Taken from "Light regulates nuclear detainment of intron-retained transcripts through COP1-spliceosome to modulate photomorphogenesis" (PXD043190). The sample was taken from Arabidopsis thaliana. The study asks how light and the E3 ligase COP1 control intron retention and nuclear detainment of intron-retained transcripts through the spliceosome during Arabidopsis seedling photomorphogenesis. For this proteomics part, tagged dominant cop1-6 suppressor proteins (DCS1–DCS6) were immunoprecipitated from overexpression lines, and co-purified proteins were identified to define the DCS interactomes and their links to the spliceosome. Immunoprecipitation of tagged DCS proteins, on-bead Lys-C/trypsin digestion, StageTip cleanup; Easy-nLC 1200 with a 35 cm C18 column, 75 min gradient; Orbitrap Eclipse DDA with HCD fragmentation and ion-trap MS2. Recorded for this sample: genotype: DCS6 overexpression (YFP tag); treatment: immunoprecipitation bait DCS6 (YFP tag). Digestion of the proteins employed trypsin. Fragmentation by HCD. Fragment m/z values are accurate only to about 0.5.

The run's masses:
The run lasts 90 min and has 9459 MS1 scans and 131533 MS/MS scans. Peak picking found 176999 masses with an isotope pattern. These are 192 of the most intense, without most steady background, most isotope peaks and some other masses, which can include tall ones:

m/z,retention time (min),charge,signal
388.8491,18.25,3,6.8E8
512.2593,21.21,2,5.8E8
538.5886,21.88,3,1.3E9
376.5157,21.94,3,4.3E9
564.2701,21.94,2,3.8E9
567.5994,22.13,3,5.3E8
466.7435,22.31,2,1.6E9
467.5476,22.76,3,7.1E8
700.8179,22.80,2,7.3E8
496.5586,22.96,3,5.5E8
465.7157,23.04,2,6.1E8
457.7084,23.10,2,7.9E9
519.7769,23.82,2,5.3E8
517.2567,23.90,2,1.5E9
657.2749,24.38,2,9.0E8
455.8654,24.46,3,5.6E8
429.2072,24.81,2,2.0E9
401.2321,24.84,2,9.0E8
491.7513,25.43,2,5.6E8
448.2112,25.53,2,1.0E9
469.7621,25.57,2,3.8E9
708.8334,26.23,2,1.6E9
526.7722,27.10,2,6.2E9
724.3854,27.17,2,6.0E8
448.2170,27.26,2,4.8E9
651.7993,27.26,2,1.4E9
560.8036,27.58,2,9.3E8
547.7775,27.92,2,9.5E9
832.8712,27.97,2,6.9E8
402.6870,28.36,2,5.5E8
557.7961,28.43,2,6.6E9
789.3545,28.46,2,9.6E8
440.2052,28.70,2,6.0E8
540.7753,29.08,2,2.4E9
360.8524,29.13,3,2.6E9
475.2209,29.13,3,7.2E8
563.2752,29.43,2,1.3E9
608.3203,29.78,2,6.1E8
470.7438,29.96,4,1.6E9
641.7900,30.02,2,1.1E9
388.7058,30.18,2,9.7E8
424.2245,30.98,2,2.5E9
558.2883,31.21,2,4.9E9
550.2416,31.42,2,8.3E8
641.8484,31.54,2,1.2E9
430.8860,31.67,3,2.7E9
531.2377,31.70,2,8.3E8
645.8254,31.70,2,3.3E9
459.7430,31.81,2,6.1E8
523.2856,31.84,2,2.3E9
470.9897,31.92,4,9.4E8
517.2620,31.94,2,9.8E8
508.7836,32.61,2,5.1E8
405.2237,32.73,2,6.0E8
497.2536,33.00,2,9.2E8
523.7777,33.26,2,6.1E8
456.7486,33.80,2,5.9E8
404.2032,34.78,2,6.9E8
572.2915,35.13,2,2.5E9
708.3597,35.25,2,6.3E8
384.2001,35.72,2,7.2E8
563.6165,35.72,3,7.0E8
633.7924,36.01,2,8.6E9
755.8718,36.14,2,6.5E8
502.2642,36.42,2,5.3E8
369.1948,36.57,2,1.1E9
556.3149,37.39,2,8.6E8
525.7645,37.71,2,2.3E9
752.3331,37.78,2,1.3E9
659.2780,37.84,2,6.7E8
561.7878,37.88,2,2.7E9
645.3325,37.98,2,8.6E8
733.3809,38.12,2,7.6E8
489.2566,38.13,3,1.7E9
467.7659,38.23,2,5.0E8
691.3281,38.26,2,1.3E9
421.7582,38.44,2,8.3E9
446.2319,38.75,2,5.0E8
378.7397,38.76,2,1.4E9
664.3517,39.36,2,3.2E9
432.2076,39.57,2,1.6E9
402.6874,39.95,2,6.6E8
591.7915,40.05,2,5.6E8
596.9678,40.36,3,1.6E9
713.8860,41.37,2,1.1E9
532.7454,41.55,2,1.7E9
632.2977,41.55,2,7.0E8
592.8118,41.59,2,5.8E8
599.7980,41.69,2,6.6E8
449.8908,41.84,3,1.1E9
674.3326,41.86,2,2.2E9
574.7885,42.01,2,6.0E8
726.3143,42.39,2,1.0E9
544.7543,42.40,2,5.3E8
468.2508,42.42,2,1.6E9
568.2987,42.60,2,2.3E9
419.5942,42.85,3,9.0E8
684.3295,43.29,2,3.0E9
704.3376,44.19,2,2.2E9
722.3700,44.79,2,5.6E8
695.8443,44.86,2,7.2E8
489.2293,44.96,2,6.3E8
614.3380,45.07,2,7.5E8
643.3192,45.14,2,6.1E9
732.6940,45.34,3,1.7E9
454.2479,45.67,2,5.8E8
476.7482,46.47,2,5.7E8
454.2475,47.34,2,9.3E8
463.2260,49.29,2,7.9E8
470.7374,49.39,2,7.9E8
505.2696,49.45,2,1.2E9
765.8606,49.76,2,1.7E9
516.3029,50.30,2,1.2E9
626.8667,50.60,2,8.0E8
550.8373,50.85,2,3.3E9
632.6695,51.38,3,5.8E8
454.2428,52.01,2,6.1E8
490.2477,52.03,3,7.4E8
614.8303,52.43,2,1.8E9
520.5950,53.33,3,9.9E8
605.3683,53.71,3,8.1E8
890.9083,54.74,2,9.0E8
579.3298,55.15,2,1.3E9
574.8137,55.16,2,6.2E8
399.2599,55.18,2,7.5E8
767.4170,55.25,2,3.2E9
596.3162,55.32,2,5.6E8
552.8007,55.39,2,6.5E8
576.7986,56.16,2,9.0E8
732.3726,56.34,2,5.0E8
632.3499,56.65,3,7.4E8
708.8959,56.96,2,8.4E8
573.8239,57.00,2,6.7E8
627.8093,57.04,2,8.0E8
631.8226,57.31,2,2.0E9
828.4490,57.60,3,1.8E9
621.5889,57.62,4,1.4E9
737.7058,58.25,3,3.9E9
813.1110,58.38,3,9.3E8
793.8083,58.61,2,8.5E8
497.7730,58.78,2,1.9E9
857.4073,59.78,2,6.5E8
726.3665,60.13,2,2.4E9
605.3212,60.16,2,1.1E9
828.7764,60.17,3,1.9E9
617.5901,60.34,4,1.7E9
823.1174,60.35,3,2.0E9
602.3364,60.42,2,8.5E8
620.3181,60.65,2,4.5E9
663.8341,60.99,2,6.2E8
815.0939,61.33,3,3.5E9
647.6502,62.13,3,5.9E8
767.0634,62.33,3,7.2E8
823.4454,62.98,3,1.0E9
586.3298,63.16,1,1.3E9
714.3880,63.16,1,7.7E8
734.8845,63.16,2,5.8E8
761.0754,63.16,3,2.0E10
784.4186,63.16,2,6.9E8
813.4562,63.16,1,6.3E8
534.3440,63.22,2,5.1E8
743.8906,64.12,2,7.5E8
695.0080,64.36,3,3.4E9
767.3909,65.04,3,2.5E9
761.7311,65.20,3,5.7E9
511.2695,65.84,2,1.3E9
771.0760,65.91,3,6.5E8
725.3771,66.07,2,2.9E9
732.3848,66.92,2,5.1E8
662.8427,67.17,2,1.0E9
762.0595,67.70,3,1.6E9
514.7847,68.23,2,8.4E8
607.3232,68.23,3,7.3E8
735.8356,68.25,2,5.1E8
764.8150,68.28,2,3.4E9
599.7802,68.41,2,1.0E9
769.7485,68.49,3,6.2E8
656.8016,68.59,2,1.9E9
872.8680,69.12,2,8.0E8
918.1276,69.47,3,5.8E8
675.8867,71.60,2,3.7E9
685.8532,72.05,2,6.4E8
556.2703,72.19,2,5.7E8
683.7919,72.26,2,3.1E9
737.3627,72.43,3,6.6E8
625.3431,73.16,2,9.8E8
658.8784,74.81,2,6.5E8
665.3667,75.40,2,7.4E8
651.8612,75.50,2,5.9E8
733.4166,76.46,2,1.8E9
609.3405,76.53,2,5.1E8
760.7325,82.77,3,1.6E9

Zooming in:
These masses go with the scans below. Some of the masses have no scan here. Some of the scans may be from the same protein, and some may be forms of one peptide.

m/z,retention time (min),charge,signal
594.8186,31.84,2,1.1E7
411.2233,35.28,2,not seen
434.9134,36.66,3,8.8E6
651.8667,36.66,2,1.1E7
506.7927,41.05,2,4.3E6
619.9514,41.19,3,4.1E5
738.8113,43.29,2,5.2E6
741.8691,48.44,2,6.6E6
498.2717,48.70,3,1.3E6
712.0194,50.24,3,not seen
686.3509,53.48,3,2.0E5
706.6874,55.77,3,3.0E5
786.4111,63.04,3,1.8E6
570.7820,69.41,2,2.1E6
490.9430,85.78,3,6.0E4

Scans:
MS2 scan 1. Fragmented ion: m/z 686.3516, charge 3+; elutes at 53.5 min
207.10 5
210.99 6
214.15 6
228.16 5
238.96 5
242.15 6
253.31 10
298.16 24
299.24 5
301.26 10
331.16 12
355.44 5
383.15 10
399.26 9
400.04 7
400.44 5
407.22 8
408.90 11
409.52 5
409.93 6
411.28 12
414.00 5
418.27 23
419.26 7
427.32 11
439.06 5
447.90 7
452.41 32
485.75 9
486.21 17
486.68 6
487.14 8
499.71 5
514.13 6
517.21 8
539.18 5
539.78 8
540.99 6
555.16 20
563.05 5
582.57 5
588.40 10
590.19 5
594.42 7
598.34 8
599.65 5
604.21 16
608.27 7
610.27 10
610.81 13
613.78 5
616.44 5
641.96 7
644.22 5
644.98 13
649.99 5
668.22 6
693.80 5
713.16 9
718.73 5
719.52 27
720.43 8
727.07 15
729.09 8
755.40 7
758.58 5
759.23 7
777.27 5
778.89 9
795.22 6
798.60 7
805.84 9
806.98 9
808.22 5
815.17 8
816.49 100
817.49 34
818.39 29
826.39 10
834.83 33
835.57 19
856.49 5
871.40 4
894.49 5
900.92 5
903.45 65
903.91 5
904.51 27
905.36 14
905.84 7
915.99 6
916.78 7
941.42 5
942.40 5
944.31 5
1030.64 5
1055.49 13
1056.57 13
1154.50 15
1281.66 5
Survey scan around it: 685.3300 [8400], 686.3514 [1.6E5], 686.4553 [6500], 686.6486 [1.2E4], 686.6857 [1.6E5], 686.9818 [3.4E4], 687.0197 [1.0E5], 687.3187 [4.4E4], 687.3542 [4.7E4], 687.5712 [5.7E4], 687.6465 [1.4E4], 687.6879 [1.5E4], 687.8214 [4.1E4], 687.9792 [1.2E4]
Candidate: ALILQESADNVSPDSVSPSK
Estimated probability: 99%
Lower-ranked matches: nothing close
Source protein: Protein HLB1 (HLB1, Q9FHY8)
Ions assigned: 298.16 [b3] | 331.16 [y3] | 408.90 [y8++] | 411.28 [b4] | 418.27 [y4] | 419.26 [y4 M+1] | 452.41 [y9++] | 517.21 [y5] | 604.21 [y6] | 616.44 [y12++] | 755.40 [b7] | 816.49 [y8] | 817.49 [y8 M+1] | 826.39 [b8] | 903.45 [y9] | 941.42 [b9] | 1055.49 [b10] | 1154.50 [b11]

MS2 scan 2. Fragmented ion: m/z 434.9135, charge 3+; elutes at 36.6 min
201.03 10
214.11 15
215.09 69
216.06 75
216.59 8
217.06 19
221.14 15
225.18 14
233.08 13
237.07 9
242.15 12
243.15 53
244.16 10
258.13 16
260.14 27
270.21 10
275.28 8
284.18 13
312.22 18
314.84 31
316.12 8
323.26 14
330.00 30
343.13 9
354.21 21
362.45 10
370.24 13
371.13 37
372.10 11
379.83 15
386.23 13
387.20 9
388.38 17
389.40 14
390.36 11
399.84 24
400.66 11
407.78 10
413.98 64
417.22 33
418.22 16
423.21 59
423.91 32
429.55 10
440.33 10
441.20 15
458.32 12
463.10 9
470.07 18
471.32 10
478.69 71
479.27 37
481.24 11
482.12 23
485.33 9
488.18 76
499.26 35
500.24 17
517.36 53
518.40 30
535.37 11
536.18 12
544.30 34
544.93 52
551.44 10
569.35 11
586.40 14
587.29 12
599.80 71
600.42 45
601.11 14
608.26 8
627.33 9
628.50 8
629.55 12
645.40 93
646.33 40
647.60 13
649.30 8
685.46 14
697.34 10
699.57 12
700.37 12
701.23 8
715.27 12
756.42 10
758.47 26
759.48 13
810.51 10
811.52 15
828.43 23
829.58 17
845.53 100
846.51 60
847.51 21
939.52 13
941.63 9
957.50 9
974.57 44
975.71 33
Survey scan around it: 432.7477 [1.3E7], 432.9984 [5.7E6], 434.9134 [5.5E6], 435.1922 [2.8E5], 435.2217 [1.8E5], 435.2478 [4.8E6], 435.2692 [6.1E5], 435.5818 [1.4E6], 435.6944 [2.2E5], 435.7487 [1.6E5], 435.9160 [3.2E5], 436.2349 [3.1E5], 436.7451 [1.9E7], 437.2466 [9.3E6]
Candidate: SQIESIKEQLK
Estimated probability: 99%
Lower-ranked matches: nothing close
Source protein: Nascent polypeptide-associated complex subunit alpha-like protein 5 (At1g33040, Q8LGC6)
Ions assigned: 216.06 [b2 or y5+++] | 260.14 [y2] | 312.22 [b3-NH3] | 323.26 [y5++] | 370.24 [y3-H2O] | 379.83 [y6++] | 388.38 [y3] | 423.21 [y7++] | 441.20 [b4-NH3] | 458.32 [b4 or b8++] | 488.18 [y8++] | 517.36 [y4] | 544.30 [y9++] | 645.40 [y5] | 646.33 [y5 M+1] | 758.47 [y6] | 759.48 [y6 M+1] | 845.53 [y7] | 846.51 [y7 M+1] | 974.57 [y8] | 975.71 [y8 M+1]

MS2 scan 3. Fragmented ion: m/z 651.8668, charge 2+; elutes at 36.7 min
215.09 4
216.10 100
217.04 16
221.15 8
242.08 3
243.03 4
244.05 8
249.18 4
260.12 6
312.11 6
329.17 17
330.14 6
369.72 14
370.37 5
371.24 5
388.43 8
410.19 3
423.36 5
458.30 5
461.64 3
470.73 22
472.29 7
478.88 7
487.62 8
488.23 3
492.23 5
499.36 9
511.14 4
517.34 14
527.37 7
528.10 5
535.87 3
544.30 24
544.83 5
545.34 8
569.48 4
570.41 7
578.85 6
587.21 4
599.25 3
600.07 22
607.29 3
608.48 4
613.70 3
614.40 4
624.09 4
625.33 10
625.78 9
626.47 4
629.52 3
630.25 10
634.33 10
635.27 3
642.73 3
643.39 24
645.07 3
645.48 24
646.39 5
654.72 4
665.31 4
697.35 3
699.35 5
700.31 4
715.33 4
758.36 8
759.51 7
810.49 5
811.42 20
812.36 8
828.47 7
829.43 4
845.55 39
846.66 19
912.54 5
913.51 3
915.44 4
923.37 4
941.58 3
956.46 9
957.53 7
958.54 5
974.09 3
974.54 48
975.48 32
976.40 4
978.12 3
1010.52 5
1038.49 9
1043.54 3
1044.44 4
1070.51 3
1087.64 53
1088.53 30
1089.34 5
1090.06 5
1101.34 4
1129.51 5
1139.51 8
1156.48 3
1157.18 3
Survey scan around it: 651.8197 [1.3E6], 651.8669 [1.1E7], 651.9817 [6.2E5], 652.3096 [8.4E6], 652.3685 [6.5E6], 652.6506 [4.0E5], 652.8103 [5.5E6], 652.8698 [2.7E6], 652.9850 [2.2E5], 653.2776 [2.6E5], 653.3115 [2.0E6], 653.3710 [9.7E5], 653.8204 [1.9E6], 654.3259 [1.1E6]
The same neutral mass as scan 2, in a different charge state and at about the same time. Shared peaks include that scan's y2, y3, y4, y5, y7, y8 and y9++.
Candidate: SQIESIKEQLK
Estimated probability: 99%
Lower-ranked matches: nothing close
Source protein: Nascent polypeptide-associated complex subunit alpha-like protein 5 (At1g33040, Q8LGC6)
Ions assigned: 216.10 [b2] | 260.12 [y2] | 312.11 [b3-NH3] | 329.17 [b3] | 388.43 [y3] | 499.36 [y4-H2O] | 517.34 [y4] | 544.30 [y9++] | 645.48 [y5] | 646.39 [y5 M+1] | 828.47 [y7-NH3] | 829.43 [y7-NH3 M+1] | 845.55 [y7] | 846.66 [y7 M+1] | 915.44 [b8] | 956.46 [y8-H2O] | 974.54 [y8] | 975.48 [y8 M+1] | 1043.54 [b9] | 1087.64 [y9] | 1088.53 [y9 M+1]

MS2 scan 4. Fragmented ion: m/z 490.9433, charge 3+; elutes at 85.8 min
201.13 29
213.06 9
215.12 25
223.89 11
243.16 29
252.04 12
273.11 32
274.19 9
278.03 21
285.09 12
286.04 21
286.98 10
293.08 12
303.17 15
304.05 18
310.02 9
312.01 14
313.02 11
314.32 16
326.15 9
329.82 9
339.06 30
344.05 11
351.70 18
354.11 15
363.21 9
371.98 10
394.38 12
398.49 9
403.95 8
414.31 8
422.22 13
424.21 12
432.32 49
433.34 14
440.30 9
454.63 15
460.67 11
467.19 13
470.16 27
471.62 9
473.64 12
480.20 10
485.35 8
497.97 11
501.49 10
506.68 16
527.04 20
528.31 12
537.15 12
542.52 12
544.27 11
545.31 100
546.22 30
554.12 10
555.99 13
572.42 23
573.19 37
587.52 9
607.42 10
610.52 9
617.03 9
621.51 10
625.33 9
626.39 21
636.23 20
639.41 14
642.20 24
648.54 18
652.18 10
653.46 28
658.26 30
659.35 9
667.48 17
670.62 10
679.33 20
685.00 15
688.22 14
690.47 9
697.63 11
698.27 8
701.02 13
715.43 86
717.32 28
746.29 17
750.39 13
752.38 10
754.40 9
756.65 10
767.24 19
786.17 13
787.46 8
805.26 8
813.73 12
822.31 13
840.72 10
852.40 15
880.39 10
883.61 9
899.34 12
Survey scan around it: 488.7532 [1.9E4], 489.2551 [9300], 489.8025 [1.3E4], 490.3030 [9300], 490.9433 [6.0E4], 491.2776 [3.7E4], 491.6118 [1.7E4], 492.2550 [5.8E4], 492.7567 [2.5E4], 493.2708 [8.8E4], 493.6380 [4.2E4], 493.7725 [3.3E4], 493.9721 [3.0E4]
Candidate: LSLEELAGLLEQR
Estimated probability: 99%
Lower-ranked matches: nothing close
Source protein: 1-phosphatidylinositol-3-phosphate 5-kinase FAB1A (FAB1A, Q0WUR5)
Ions assigned: 201.13 [b2] | 273.11 [y4++] | 303.17 [y2] | 314.32 [b3] | 432.32 [y3] | 433.34 [y3 M+1] | 528.31 [y4-NH3] | 545.31 [y4] | 546.22 [y4 M+1] | 715.43 [y6]

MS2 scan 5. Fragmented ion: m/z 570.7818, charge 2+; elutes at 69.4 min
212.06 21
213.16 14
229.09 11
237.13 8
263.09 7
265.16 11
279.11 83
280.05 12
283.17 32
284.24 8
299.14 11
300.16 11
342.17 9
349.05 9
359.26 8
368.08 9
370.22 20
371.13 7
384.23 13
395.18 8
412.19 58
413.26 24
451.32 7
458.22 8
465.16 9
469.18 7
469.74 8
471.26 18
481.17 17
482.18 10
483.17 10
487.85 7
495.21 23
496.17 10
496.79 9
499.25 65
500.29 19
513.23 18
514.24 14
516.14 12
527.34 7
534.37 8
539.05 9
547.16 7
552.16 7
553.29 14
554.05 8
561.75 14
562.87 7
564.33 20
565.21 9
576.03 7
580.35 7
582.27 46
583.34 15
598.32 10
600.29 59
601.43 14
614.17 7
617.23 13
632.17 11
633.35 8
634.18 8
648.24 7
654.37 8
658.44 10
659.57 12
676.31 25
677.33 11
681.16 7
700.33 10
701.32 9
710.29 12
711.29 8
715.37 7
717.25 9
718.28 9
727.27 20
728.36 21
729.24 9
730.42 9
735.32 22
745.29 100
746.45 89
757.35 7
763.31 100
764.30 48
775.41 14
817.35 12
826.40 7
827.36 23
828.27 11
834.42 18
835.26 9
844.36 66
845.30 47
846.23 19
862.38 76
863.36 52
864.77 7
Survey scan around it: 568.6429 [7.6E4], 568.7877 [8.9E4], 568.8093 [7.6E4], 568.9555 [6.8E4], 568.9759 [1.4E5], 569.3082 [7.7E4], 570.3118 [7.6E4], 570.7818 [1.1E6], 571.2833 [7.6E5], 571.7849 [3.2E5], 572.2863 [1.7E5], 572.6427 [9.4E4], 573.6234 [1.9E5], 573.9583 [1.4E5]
Candidate: SPNAETYVIF
Estimated probability: 99%
Lower-ranked matches: nothing close
Source protein: Nascent polypeptide-associated complex subunit alpha-like protein 5 (At1g33040, Q8LGC6)
Ions assigned: 279.11 [y2] | 299.14 [b3] | 342.17 [a4] | 370.22 [b4] | 481.17 [b5-H2O] | 499.25 [b5] | 500.29 [b5 M+1] | 561.75 [parent-H2O++] | 582.27 [b6-H2O] | 583.34 [b6-H2O M+1] | 600.29 [b6] | 601.43 [b6 M+1] | 745.29 [b7-H2O] | 763.31 [b7] | 764.30 [b7 M+1] | 844.36 [b8-H2O] | 862.38 [b8] | 863.36 [b8 M+1]

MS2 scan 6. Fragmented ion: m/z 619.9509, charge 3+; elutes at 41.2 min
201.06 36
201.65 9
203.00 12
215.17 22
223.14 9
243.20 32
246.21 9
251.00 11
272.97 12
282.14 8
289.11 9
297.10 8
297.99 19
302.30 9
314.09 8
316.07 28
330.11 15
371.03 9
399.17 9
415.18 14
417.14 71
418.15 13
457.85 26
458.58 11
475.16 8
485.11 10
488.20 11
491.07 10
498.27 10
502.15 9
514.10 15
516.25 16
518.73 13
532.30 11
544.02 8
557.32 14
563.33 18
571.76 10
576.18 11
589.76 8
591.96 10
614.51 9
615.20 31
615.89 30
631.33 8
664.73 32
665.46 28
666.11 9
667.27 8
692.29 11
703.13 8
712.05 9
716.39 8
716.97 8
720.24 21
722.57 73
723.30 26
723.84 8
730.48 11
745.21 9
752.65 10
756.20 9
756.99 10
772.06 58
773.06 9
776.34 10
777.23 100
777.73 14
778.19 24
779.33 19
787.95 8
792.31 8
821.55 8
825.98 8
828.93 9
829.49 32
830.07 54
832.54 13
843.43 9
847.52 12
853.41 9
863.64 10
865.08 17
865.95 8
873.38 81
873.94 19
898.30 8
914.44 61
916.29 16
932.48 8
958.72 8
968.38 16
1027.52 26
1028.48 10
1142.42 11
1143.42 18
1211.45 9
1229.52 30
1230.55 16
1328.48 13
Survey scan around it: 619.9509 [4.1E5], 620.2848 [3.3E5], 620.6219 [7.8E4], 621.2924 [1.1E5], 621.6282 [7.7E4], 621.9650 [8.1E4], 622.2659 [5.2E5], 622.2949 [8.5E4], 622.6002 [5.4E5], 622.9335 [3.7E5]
Candidate: ISDVDVSDIHGGMDQNR
Estimated probability: 99%
Lower-ranked matches: nothing close
Source protein: DEAD-box ATP-dependent RNA helicase 51 (RH51, Q9LIH9)
Ions assigned: 201.06 [b2] | 289.11 [y2] | 316.07 [b3] | 399.17 [y3-H2O] | 415.18 [b4] | 417.14 [y3] | 418.15 [y3 M+1] | 457.85 [y8++] | 502.15 [a5] | 514.10 [y9++ or y4-H2O] | 532.30 [y4 or b10-H2O++] | 571.76 [y10++] | 615.20 [y11++] | 664.73 [y12++] | 703.13 [y6-NH3] | 720.24 [y6] | 722.57 [y13++] | 772.06 [y14++] | 777.23 [y7] | 829.49 [y15++] | 914.44 [y8] | 1142.42 [y10] | 1229.52 [y11] | 1230.55 [y11 M+1] | 1328.48 [y12]

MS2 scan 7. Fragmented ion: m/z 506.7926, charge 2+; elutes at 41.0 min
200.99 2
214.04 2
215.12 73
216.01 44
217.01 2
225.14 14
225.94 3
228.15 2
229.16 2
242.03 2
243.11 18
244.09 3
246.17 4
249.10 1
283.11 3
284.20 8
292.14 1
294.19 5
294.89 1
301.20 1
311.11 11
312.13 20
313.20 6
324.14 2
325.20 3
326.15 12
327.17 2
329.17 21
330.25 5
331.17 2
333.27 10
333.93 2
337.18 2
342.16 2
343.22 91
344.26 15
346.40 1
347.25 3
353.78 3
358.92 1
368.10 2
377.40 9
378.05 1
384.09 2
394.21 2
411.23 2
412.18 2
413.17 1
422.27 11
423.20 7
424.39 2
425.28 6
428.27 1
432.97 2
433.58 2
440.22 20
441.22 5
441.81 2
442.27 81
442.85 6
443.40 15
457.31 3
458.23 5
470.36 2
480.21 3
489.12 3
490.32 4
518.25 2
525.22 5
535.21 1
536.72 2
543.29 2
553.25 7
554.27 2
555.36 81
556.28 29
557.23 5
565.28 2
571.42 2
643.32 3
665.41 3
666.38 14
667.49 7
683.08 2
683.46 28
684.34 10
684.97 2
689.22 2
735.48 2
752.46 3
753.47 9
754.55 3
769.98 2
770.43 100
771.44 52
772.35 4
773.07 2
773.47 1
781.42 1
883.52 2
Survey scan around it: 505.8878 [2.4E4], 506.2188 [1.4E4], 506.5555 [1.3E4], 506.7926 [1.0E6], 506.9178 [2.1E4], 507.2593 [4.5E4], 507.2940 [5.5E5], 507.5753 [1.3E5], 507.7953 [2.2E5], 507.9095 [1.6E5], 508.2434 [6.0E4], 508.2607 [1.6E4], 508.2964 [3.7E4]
Candidate: ELSQIVPAR
Estimated probability: 99%
Lower-ranked matches: nothing close
Source protein: Protein HLB1 (HLB1, Q9FHY8)
Ions assigned: 215.12 [a2] | 225.14 [b2-H2O] | 228.15 [y2-H2O] | 229.16 [y2-NH3] | 243.11 [b2] | 246.17 [y2] | 312.13 [b3-H2O] | 325.20 [y3-H2O] | 326.15 [y3-NH3] | 343.22 [y3] | 425.28 [y4-NH3] | 440.22 [b4-H2O] | 442.27 [y4] | 458.23 [b4] | 543.29 [a5] | 553.25 [b5-H2O] | 555.36 [y5] | 556.28 [y5 M+1] | 665.41 [y6-H2O] | 666.38 [y6-NH3] | 667.49 [y6-NH3 M+1] | 683.46 [y6] | 684.34 [y6 M+1] | 752.46 [y7-H2O] | 753.47 [y7-NH3] | 754.55 [y7-NH3 M+1] | 770.43 [y7] | 771.44 [y7 M+1] | 883.52 [y8]

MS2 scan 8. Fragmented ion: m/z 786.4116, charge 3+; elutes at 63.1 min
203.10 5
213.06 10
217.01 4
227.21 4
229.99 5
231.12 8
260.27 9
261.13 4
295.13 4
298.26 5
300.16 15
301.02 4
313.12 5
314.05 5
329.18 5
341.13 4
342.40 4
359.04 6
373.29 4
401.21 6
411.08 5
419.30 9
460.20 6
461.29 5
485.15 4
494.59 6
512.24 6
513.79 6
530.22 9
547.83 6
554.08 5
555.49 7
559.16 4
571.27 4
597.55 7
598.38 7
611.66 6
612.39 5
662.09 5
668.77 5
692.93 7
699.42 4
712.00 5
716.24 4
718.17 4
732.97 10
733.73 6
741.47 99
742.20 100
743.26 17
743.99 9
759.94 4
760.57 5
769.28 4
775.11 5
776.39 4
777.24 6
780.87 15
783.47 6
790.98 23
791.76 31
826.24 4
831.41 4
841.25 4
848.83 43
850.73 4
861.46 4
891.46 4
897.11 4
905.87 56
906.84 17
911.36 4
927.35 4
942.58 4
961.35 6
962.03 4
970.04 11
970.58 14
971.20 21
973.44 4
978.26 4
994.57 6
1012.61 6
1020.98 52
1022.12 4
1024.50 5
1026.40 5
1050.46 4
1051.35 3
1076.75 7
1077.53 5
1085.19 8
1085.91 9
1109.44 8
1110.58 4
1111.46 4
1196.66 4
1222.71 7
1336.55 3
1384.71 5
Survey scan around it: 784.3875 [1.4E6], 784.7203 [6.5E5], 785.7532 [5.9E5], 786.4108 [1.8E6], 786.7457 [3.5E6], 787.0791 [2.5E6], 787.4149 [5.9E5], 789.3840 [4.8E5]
Candidate: STETENDVPTSGISRPLAEILK
Estimated probability: 99%
Lower-ranked matches: nothing close
Source protein: DNA repair RAD52-like protein 1, mitochondrial (RAD52-1, Q9FVV7)
Ions assigned: 260.27 [y2] | 300.16 [b3-H2O] | 373.29 [y3] | 401.21 [b4-H2O] | 419.30 [b4] | 530.22 [b5-H2O] | 692.93 [y13++] | 741.47 [y14++] | 777.24 [b7] | 783.47 [y7] | 790.98 [y15++] | 848.83 [y16++] | 905.87 [y17++] | 970.04 [y18++] | 973.44 [b9] | 1020.98 [y19++] | 1085.19 [y20++] | 1196.66 [y11] | 1384.71 [y13]

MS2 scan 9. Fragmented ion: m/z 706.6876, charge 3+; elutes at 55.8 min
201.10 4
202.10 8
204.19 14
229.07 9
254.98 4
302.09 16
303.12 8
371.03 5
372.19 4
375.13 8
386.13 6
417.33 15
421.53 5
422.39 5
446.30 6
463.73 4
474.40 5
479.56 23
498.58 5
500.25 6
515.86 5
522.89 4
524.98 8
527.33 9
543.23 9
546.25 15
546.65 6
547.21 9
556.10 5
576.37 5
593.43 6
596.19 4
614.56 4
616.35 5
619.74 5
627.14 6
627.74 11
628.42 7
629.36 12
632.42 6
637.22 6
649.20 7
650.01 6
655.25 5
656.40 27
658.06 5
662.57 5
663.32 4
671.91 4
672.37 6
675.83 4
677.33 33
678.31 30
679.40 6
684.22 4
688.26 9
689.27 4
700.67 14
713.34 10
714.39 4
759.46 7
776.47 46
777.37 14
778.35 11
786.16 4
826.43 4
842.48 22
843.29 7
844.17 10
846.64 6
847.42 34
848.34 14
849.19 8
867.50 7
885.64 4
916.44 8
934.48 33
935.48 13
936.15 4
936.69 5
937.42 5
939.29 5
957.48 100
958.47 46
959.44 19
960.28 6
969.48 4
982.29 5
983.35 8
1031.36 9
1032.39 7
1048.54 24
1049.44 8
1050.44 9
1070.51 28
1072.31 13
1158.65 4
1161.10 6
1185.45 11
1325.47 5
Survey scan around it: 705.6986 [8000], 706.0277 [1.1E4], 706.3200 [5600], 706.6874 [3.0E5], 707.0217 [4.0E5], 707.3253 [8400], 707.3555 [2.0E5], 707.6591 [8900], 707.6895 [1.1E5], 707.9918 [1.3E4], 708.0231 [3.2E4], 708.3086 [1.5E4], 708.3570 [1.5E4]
Candidate: LREGSIGEDLNSAVMENVGK
Estimated probability: 99%
Lower-ranked matches: nothing close
Source protein: Uncharacterized membrane protein At1g75140 (At1g75140, Q9FRK5)
Ions assigned: 204.19 [y2] | 417.33 [y4] | 479.56 [b9++] | 543.23 [b5] | 546.25 [y5] | 656.40 [b6] | 671.91 [b13++] | 677.33 [y6] | 700.67 [parent-H2O+++] | 713.34 [b7] | 714.39 [b7 M+1] | 776.47 [y7] | 777.37 [y7 M+1] | 842.48 [b8] | 843.29 [b8 M+1] | 847.42 [y8] | 848.34 [y8 M+1] | 934.48 [y9] | 935.48 [y9 M+1] | 957.48 [b9] | 958.47 [b9 M+1] | 1048.54 [y10] | 1049.44 [y10 M+1] | 1070.51 [b10]

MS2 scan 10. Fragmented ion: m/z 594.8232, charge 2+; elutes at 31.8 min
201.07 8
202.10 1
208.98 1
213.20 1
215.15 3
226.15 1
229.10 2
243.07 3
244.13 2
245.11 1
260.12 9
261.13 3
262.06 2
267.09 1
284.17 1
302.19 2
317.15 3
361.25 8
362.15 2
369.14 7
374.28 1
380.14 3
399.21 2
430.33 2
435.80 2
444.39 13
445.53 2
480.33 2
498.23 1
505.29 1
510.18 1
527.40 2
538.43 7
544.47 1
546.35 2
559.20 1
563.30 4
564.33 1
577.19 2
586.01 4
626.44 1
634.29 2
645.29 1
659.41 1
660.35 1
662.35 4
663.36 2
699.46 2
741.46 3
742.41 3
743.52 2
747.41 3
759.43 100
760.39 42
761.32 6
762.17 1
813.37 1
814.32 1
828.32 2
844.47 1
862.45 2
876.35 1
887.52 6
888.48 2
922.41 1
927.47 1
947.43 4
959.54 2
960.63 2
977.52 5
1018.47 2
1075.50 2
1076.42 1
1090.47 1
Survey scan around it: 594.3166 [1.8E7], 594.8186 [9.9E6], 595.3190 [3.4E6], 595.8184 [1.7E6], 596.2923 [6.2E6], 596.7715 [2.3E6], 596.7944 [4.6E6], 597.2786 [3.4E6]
Candidate: LGMKPVSDVSR
Estimated probability: 99%
Lower-ranked matches: nothing close
Source protein: Nascent polypeptide-associated complex subunit alpha-like protein 5 (At1g33040, Q8LGC6)
Ions assigned: 361.25 [y3] | 362.15 [y3 M+1] | 380.14 [y7++] | 430.33 [b4] | 444.39 [y8++] | 538.43 [y10++] | 563.30 [y5] | 564.33 [y5 M+1] | 586.01 [parent-H2O++] | 662.35 [y6] | 663.36 [y6 M+1] | 741.46 [y7-H2O] | 759.43 [y7] | 760.39 [y7 M+1] | 887.52 [y8] | 888.48 [y8 M+1]

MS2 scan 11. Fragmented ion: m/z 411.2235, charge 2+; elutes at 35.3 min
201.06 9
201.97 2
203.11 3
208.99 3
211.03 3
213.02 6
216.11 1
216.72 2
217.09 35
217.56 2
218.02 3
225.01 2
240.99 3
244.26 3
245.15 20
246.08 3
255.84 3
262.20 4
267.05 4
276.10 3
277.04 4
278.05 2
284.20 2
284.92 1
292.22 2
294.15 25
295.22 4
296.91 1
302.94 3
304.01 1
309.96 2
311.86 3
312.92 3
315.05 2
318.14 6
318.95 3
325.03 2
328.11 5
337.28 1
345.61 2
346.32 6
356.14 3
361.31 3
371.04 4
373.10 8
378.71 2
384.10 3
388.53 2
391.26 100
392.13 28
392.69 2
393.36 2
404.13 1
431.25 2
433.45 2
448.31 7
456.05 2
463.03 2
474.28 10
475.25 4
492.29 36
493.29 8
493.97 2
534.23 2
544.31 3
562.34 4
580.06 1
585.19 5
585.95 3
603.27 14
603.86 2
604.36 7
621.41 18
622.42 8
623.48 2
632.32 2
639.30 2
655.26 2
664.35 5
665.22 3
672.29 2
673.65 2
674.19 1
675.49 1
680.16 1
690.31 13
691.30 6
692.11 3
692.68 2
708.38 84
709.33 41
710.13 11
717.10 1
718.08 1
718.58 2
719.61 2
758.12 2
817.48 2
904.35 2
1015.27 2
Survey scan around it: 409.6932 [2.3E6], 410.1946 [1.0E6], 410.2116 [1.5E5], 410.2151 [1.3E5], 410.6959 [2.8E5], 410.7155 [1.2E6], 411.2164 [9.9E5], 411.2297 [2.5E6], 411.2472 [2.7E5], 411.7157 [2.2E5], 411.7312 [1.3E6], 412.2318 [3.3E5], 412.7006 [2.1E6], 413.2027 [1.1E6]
Candidate: LSETPFK
Estimated probability: 99%
Lower-ranked matches: nothing close
Source protein: Uncharacterized membrane protein At1g75140 (At1g75140, Q9FRK5)
Ions assigned: 201.06 [b2] | 294.15 [y2] | 391.26 [y3] | 392.13 [y3 M+1] | 474.28 [y4-H2O] | 492.29 [y4] | 493.29 [y4 M+1] | 603.27 [y5-H2O] | 621.41 [y5] | 622.42 [y5 M+1] | 690.31 [y6-H2O] | 708.38 [y6] | 709.33 [y6 M+1]

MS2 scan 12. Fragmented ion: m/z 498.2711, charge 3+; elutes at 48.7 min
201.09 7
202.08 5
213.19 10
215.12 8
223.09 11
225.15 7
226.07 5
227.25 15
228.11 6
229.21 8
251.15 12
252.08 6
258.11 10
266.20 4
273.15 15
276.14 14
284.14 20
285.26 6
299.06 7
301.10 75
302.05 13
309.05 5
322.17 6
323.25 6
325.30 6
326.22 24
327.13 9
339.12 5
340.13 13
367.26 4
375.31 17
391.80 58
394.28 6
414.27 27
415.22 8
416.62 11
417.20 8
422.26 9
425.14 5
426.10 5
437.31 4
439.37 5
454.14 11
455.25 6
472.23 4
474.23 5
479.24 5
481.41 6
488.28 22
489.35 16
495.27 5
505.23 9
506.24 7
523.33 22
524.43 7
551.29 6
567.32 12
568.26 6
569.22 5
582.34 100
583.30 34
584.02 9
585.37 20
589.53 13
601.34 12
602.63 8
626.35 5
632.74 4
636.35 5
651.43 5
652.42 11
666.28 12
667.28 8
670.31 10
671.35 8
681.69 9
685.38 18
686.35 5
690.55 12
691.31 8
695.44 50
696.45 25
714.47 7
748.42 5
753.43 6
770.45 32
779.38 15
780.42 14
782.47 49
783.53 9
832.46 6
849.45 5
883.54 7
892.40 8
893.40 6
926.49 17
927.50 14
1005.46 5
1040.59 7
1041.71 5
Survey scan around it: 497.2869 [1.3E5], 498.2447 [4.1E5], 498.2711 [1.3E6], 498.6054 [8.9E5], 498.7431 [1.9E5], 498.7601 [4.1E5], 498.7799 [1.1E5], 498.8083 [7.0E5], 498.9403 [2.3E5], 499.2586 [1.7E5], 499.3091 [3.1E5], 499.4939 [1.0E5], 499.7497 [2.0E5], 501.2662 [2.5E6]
Candidate: IDSHNPDILLVEK
Estimated probability: 99%
Lower-ranked matches: nothing close
Source protein: 1-phosphatidylinositol-3-phosphate 5-kinase FAB1A (FAB1A, Q0WUR5)
Ions assigned: 201.09 [a2] | 227.25 [b4++] | 229.21 [b2] | 258.11 [y2-H2O] | 276.14 [y2] | 284.14 [b5++] | 301.10 [y5++] | 375.31 [y3] | 488.28 [y4] | 567.32 [b5] | 568.26 [b5 M+1] | 589.53 [y10++] | 601.34 [y5] | 690.55 [y12++] | 714.47 [y6] | 779.38 [b7] | 892.40 [b8] | 893.40 [b8 M+1] | 926.49 [y8] | 1005.46 [b9] | 1040.59 [y9] | 1041.71 [y9 M+1]

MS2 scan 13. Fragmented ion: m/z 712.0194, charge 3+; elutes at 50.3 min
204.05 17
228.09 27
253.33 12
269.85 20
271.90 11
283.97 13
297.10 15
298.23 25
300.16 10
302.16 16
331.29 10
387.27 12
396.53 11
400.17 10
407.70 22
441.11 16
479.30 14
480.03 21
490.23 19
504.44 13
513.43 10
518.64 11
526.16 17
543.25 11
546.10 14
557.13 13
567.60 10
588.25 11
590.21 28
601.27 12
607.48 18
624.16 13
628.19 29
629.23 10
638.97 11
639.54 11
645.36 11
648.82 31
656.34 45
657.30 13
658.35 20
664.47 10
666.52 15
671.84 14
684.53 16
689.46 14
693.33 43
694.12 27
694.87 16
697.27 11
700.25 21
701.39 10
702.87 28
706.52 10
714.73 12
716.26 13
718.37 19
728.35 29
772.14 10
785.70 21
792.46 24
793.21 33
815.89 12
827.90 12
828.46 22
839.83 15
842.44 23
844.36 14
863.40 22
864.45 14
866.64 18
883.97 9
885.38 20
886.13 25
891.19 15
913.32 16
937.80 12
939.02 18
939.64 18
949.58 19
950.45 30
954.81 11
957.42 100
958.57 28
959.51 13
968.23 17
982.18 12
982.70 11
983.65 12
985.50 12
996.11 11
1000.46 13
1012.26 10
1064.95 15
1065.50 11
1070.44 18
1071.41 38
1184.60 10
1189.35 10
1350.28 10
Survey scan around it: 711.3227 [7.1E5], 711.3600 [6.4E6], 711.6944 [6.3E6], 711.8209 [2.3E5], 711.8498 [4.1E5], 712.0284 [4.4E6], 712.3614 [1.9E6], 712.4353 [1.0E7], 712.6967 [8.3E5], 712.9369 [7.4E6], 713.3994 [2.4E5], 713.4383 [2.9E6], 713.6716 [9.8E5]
Relative to scan 9, this peptide measures about 16.00 Da heavier. The peaks in common include scan 9's b5, b6, b8, b9, b9++, b10, b13++ and y2. Moved by the same mass: scan 9's y6 to 693.33, y7 to 792.46, y8 to 863.40, y9 to 950.45.
Candidate: LREGSIGEDLNSAVM[Oxidation]ENVGK
Estimated probability: 99%
Lower-ranked matches: nothing close
Source protein: Uncharacterized membrane protein At1g75140 (At1g75140, Q9FRK5)
Ions assigned: 204.05 [y2] | 400.17 [y4-NH3] | 479.30 [b9++] | 543.25 [b5] | 656.34 [b6] | 657.30 [b6 M+1] | 671.84 [b13++] | 693.33 [y6] | 792.46 [y7] | 839.83 [y16++] | 842.44 [b8] | 863.40 [y8] | 864.45 [y8 M+1] | 950.45 [y9] | 957.42 [b9] | 958.57 [b9 M+1] | 1070.44 [b10] | 1184.60 [b11]

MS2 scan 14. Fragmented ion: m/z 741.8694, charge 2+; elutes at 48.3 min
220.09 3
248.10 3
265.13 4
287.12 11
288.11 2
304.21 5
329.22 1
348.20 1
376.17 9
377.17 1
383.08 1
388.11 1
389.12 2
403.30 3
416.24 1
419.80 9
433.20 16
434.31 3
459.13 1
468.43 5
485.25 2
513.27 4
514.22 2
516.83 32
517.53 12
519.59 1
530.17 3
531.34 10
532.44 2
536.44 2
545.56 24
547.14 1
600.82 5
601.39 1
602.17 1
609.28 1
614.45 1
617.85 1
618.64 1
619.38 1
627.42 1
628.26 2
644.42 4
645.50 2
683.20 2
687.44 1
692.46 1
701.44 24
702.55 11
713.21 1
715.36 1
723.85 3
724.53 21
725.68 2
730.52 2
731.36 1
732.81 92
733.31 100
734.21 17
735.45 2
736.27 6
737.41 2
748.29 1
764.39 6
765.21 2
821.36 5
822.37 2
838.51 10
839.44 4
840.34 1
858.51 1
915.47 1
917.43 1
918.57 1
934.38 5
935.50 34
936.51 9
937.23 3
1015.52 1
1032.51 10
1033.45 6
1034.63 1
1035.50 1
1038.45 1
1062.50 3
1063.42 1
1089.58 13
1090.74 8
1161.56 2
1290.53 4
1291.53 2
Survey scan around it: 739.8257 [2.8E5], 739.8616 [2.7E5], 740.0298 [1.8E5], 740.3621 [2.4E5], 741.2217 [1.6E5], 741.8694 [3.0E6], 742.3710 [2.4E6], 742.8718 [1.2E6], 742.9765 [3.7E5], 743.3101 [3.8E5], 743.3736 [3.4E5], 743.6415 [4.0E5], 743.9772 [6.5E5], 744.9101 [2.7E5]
Candidate: no reliable match

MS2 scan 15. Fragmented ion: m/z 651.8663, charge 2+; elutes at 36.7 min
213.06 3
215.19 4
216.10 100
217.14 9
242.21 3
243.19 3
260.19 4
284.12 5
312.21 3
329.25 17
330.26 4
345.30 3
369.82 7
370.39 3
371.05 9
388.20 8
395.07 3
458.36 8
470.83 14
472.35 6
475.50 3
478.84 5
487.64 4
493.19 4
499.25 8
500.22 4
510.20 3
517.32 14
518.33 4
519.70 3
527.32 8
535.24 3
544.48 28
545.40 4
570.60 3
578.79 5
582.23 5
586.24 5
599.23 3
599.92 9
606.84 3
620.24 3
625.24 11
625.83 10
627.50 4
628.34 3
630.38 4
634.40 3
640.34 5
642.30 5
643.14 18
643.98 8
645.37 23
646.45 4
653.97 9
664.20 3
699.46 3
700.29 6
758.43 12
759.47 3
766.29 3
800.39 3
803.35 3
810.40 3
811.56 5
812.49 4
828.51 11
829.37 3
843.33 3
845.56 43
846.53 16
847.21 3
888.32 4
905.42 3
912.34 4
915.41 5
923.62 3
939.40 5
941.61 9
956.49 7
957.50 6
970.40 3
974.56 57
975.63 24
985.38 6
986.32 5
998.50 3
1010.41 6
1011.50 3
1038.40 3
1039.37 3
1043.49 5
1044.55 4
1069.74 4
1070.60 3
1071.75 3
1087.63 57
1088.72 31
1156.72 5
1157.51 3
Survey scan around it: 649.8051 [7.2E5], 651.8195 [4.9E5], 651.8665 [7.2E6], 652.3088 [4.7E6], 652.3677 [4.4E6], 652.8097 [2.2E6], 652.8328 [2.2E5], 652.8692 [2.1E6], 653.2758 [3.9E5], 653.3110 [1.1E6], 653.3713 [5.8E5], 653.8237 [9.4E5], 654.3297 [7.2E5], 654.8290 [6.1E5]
The same neutral mass as scan 2, in a different charge state and at about the same time. Shared peaks include that scan's y2, y3, y4, y5, y6, y7, y8 and y9++.
Candidate: SQIESIKEQLK
Estimated probability: 99%
Lower-ranked matches: nothing close
Source protein: Nascent polypeptide-associated complex subunit alpha-like protein 5 (At1g33040, Q8LGC6)
Ions assigned: 216.10 [b2] | 242.21 [y2-H2O] | 260.19 [y2] | 312.21 [b3-NH3] | 329.25 [b3] | 388.20 [y3] | 458.36 [b4 or b8++] | 499.25 [y4-H2O] | 517.32 [y4] | 518.33 [y4 M+1] | 527.32 [b5-H2O] | 544.48 [y9++] | 630.38 [a6] | 640.34 [b6-H2O] | 643.14 [parent-H2O++] | 645.37 [y5] | 646.45 [y5 M+1] | 758.43 [y6] | 759.47 [y6 M+1] | 828.51 [y7-NH3] | 829.37 [y7-NH3 M+1] | 845.56 [y7] | 846.53 [y7 M+1] | 915.41 [b8] | 974.56 [y8] | 975.63 [y8 M+1] | 1043.49 [b9] | 1044.55 [b9 M+1] | 1087.63 [y9] | 1088.72 [y9 M+1] | 1156.72 [b10]

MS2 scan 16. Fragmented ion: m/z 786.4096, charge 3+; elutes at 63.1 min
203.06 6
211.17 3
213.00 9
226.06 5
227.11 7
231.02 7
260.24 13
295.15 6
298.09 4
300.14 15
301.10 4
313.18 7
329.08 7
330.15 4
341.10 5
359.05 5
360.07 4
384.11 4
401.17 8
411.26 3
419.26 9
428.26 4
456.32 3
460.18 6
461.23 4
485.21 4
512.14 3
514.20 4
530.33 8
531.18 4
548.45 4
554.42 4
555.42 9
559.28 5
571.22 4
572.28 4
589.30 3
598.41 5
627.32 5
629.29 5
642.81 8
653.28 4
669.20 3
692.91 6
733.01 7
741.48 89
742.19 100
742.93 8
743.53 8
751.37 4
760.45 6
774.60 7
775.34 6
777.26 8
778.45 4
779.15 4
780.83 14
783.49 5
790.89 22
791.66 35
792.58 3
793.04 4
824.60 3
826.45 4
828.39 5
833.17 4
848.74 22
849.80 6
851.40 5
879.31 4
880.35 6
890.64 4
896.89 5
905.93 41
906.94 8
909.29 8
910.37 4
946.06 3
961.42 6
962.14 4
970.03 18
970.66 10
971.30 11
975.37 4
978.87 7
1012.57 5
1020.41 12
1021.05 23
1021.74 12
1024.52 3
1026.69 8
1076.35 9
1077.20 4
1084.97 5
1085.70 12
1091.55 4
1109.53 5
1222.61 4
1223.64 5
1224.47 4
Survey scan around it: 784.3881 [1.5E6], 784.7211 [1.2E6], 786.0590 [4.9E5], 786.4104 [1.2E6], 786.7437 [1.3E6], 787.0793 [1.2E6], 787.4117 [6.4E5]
Same precursor as scan 8 and at about the same time. The peaks in common include scan 8's y2, y7, y14++, y15++, y16++, y17++, y18++ and y19++.
Candidate: STETENDVPTSGISRPLAEILK
Estimated probability: 99%
Lower-ranked matches: nothing close
Source protein: DNA repair RAD52-like protein 1, mitochondrial (RAD52-1, Q9FVV7)
Ions assigned: 260.24 [y2] | 300.14 [b3-H2O] | 419.26 [b4] | 555.42 [y5-H2O] | 741.48 [y14++] | 777.26 [b7] | 778.45 [b7 M+1] | 780.83 [parent-H2O+++] | 783.49 [y7] | 790.89 [y15++] | 848.74 [y16++] | 905.93 [y17++] | 970.03 [y18++] | 1021.05 [y19++] | 1026.69 [y9] | 1076.35 [y20-H2O++]

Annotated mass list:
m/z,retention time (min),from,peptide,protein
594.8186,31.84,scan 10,LGMKPVSDVSR,At1g33040
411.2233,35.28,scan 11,LSETPFK,At1g75140
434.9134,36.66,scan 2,SQIESIKEQLK,At1g33040
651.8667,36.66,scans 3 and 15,SQIESIKEQLK,At1g33040
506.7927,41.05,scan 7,ELSQIVPAR,HLB1
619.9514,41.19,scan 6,ISDVDVSDIHGGMDQNR,RH51
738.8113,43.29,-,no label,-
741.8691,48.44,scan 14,no label,-
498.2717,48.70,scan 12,IDSHNPDILLVEK,FAB1A
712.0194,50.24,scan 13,LREGSIGEDLNSAVM[Oxidation]ENVGK,At1g75140
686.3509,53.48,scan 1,ALILQESADNVSPDSVSPSK,HLB1
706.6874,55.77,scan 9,LREGSIGEDLNSAVMENVGK,At1g75140
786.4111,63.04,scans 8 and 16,STETENDVPTSGISRPLAEILK,RAD52-1
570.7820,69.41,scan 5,SPNAETYVIF,At1g33040
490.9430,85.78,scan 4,LSLEELAGLLEQR,FAB1A

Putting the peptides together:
- Scans 1 and 7: 2 peptides of Protein HLB1 (HLB1, Q9FHY8). These scans cover residues 230-249 and 328-336 of its 565 residues.
- Scans 2, 3, 5, 10 and 15: 3 peptides of Nascent polypeptide-associated complex subunit alpha-like protein 5 (At1g33040, Q8LGC6). These scans cover residues 11-21, 75-85 and 106-115 of its 209 residues.
- Scans 4 and 12: 2 peptides of 1-phosphatidylinositol-3-phosphate 5-kinase FAB1A (FAB1A, Q0WUR5). These scans cover residues 504-516 and 1058-1070 of its 1757 residues.
- Scans 9, 11 and 13: 2 peptides of Uncharacterized membrane protein At1g75140 (At1g75140, Q9FRK5). These scans cover residues 83-89 and 209-228 of its 617 residues.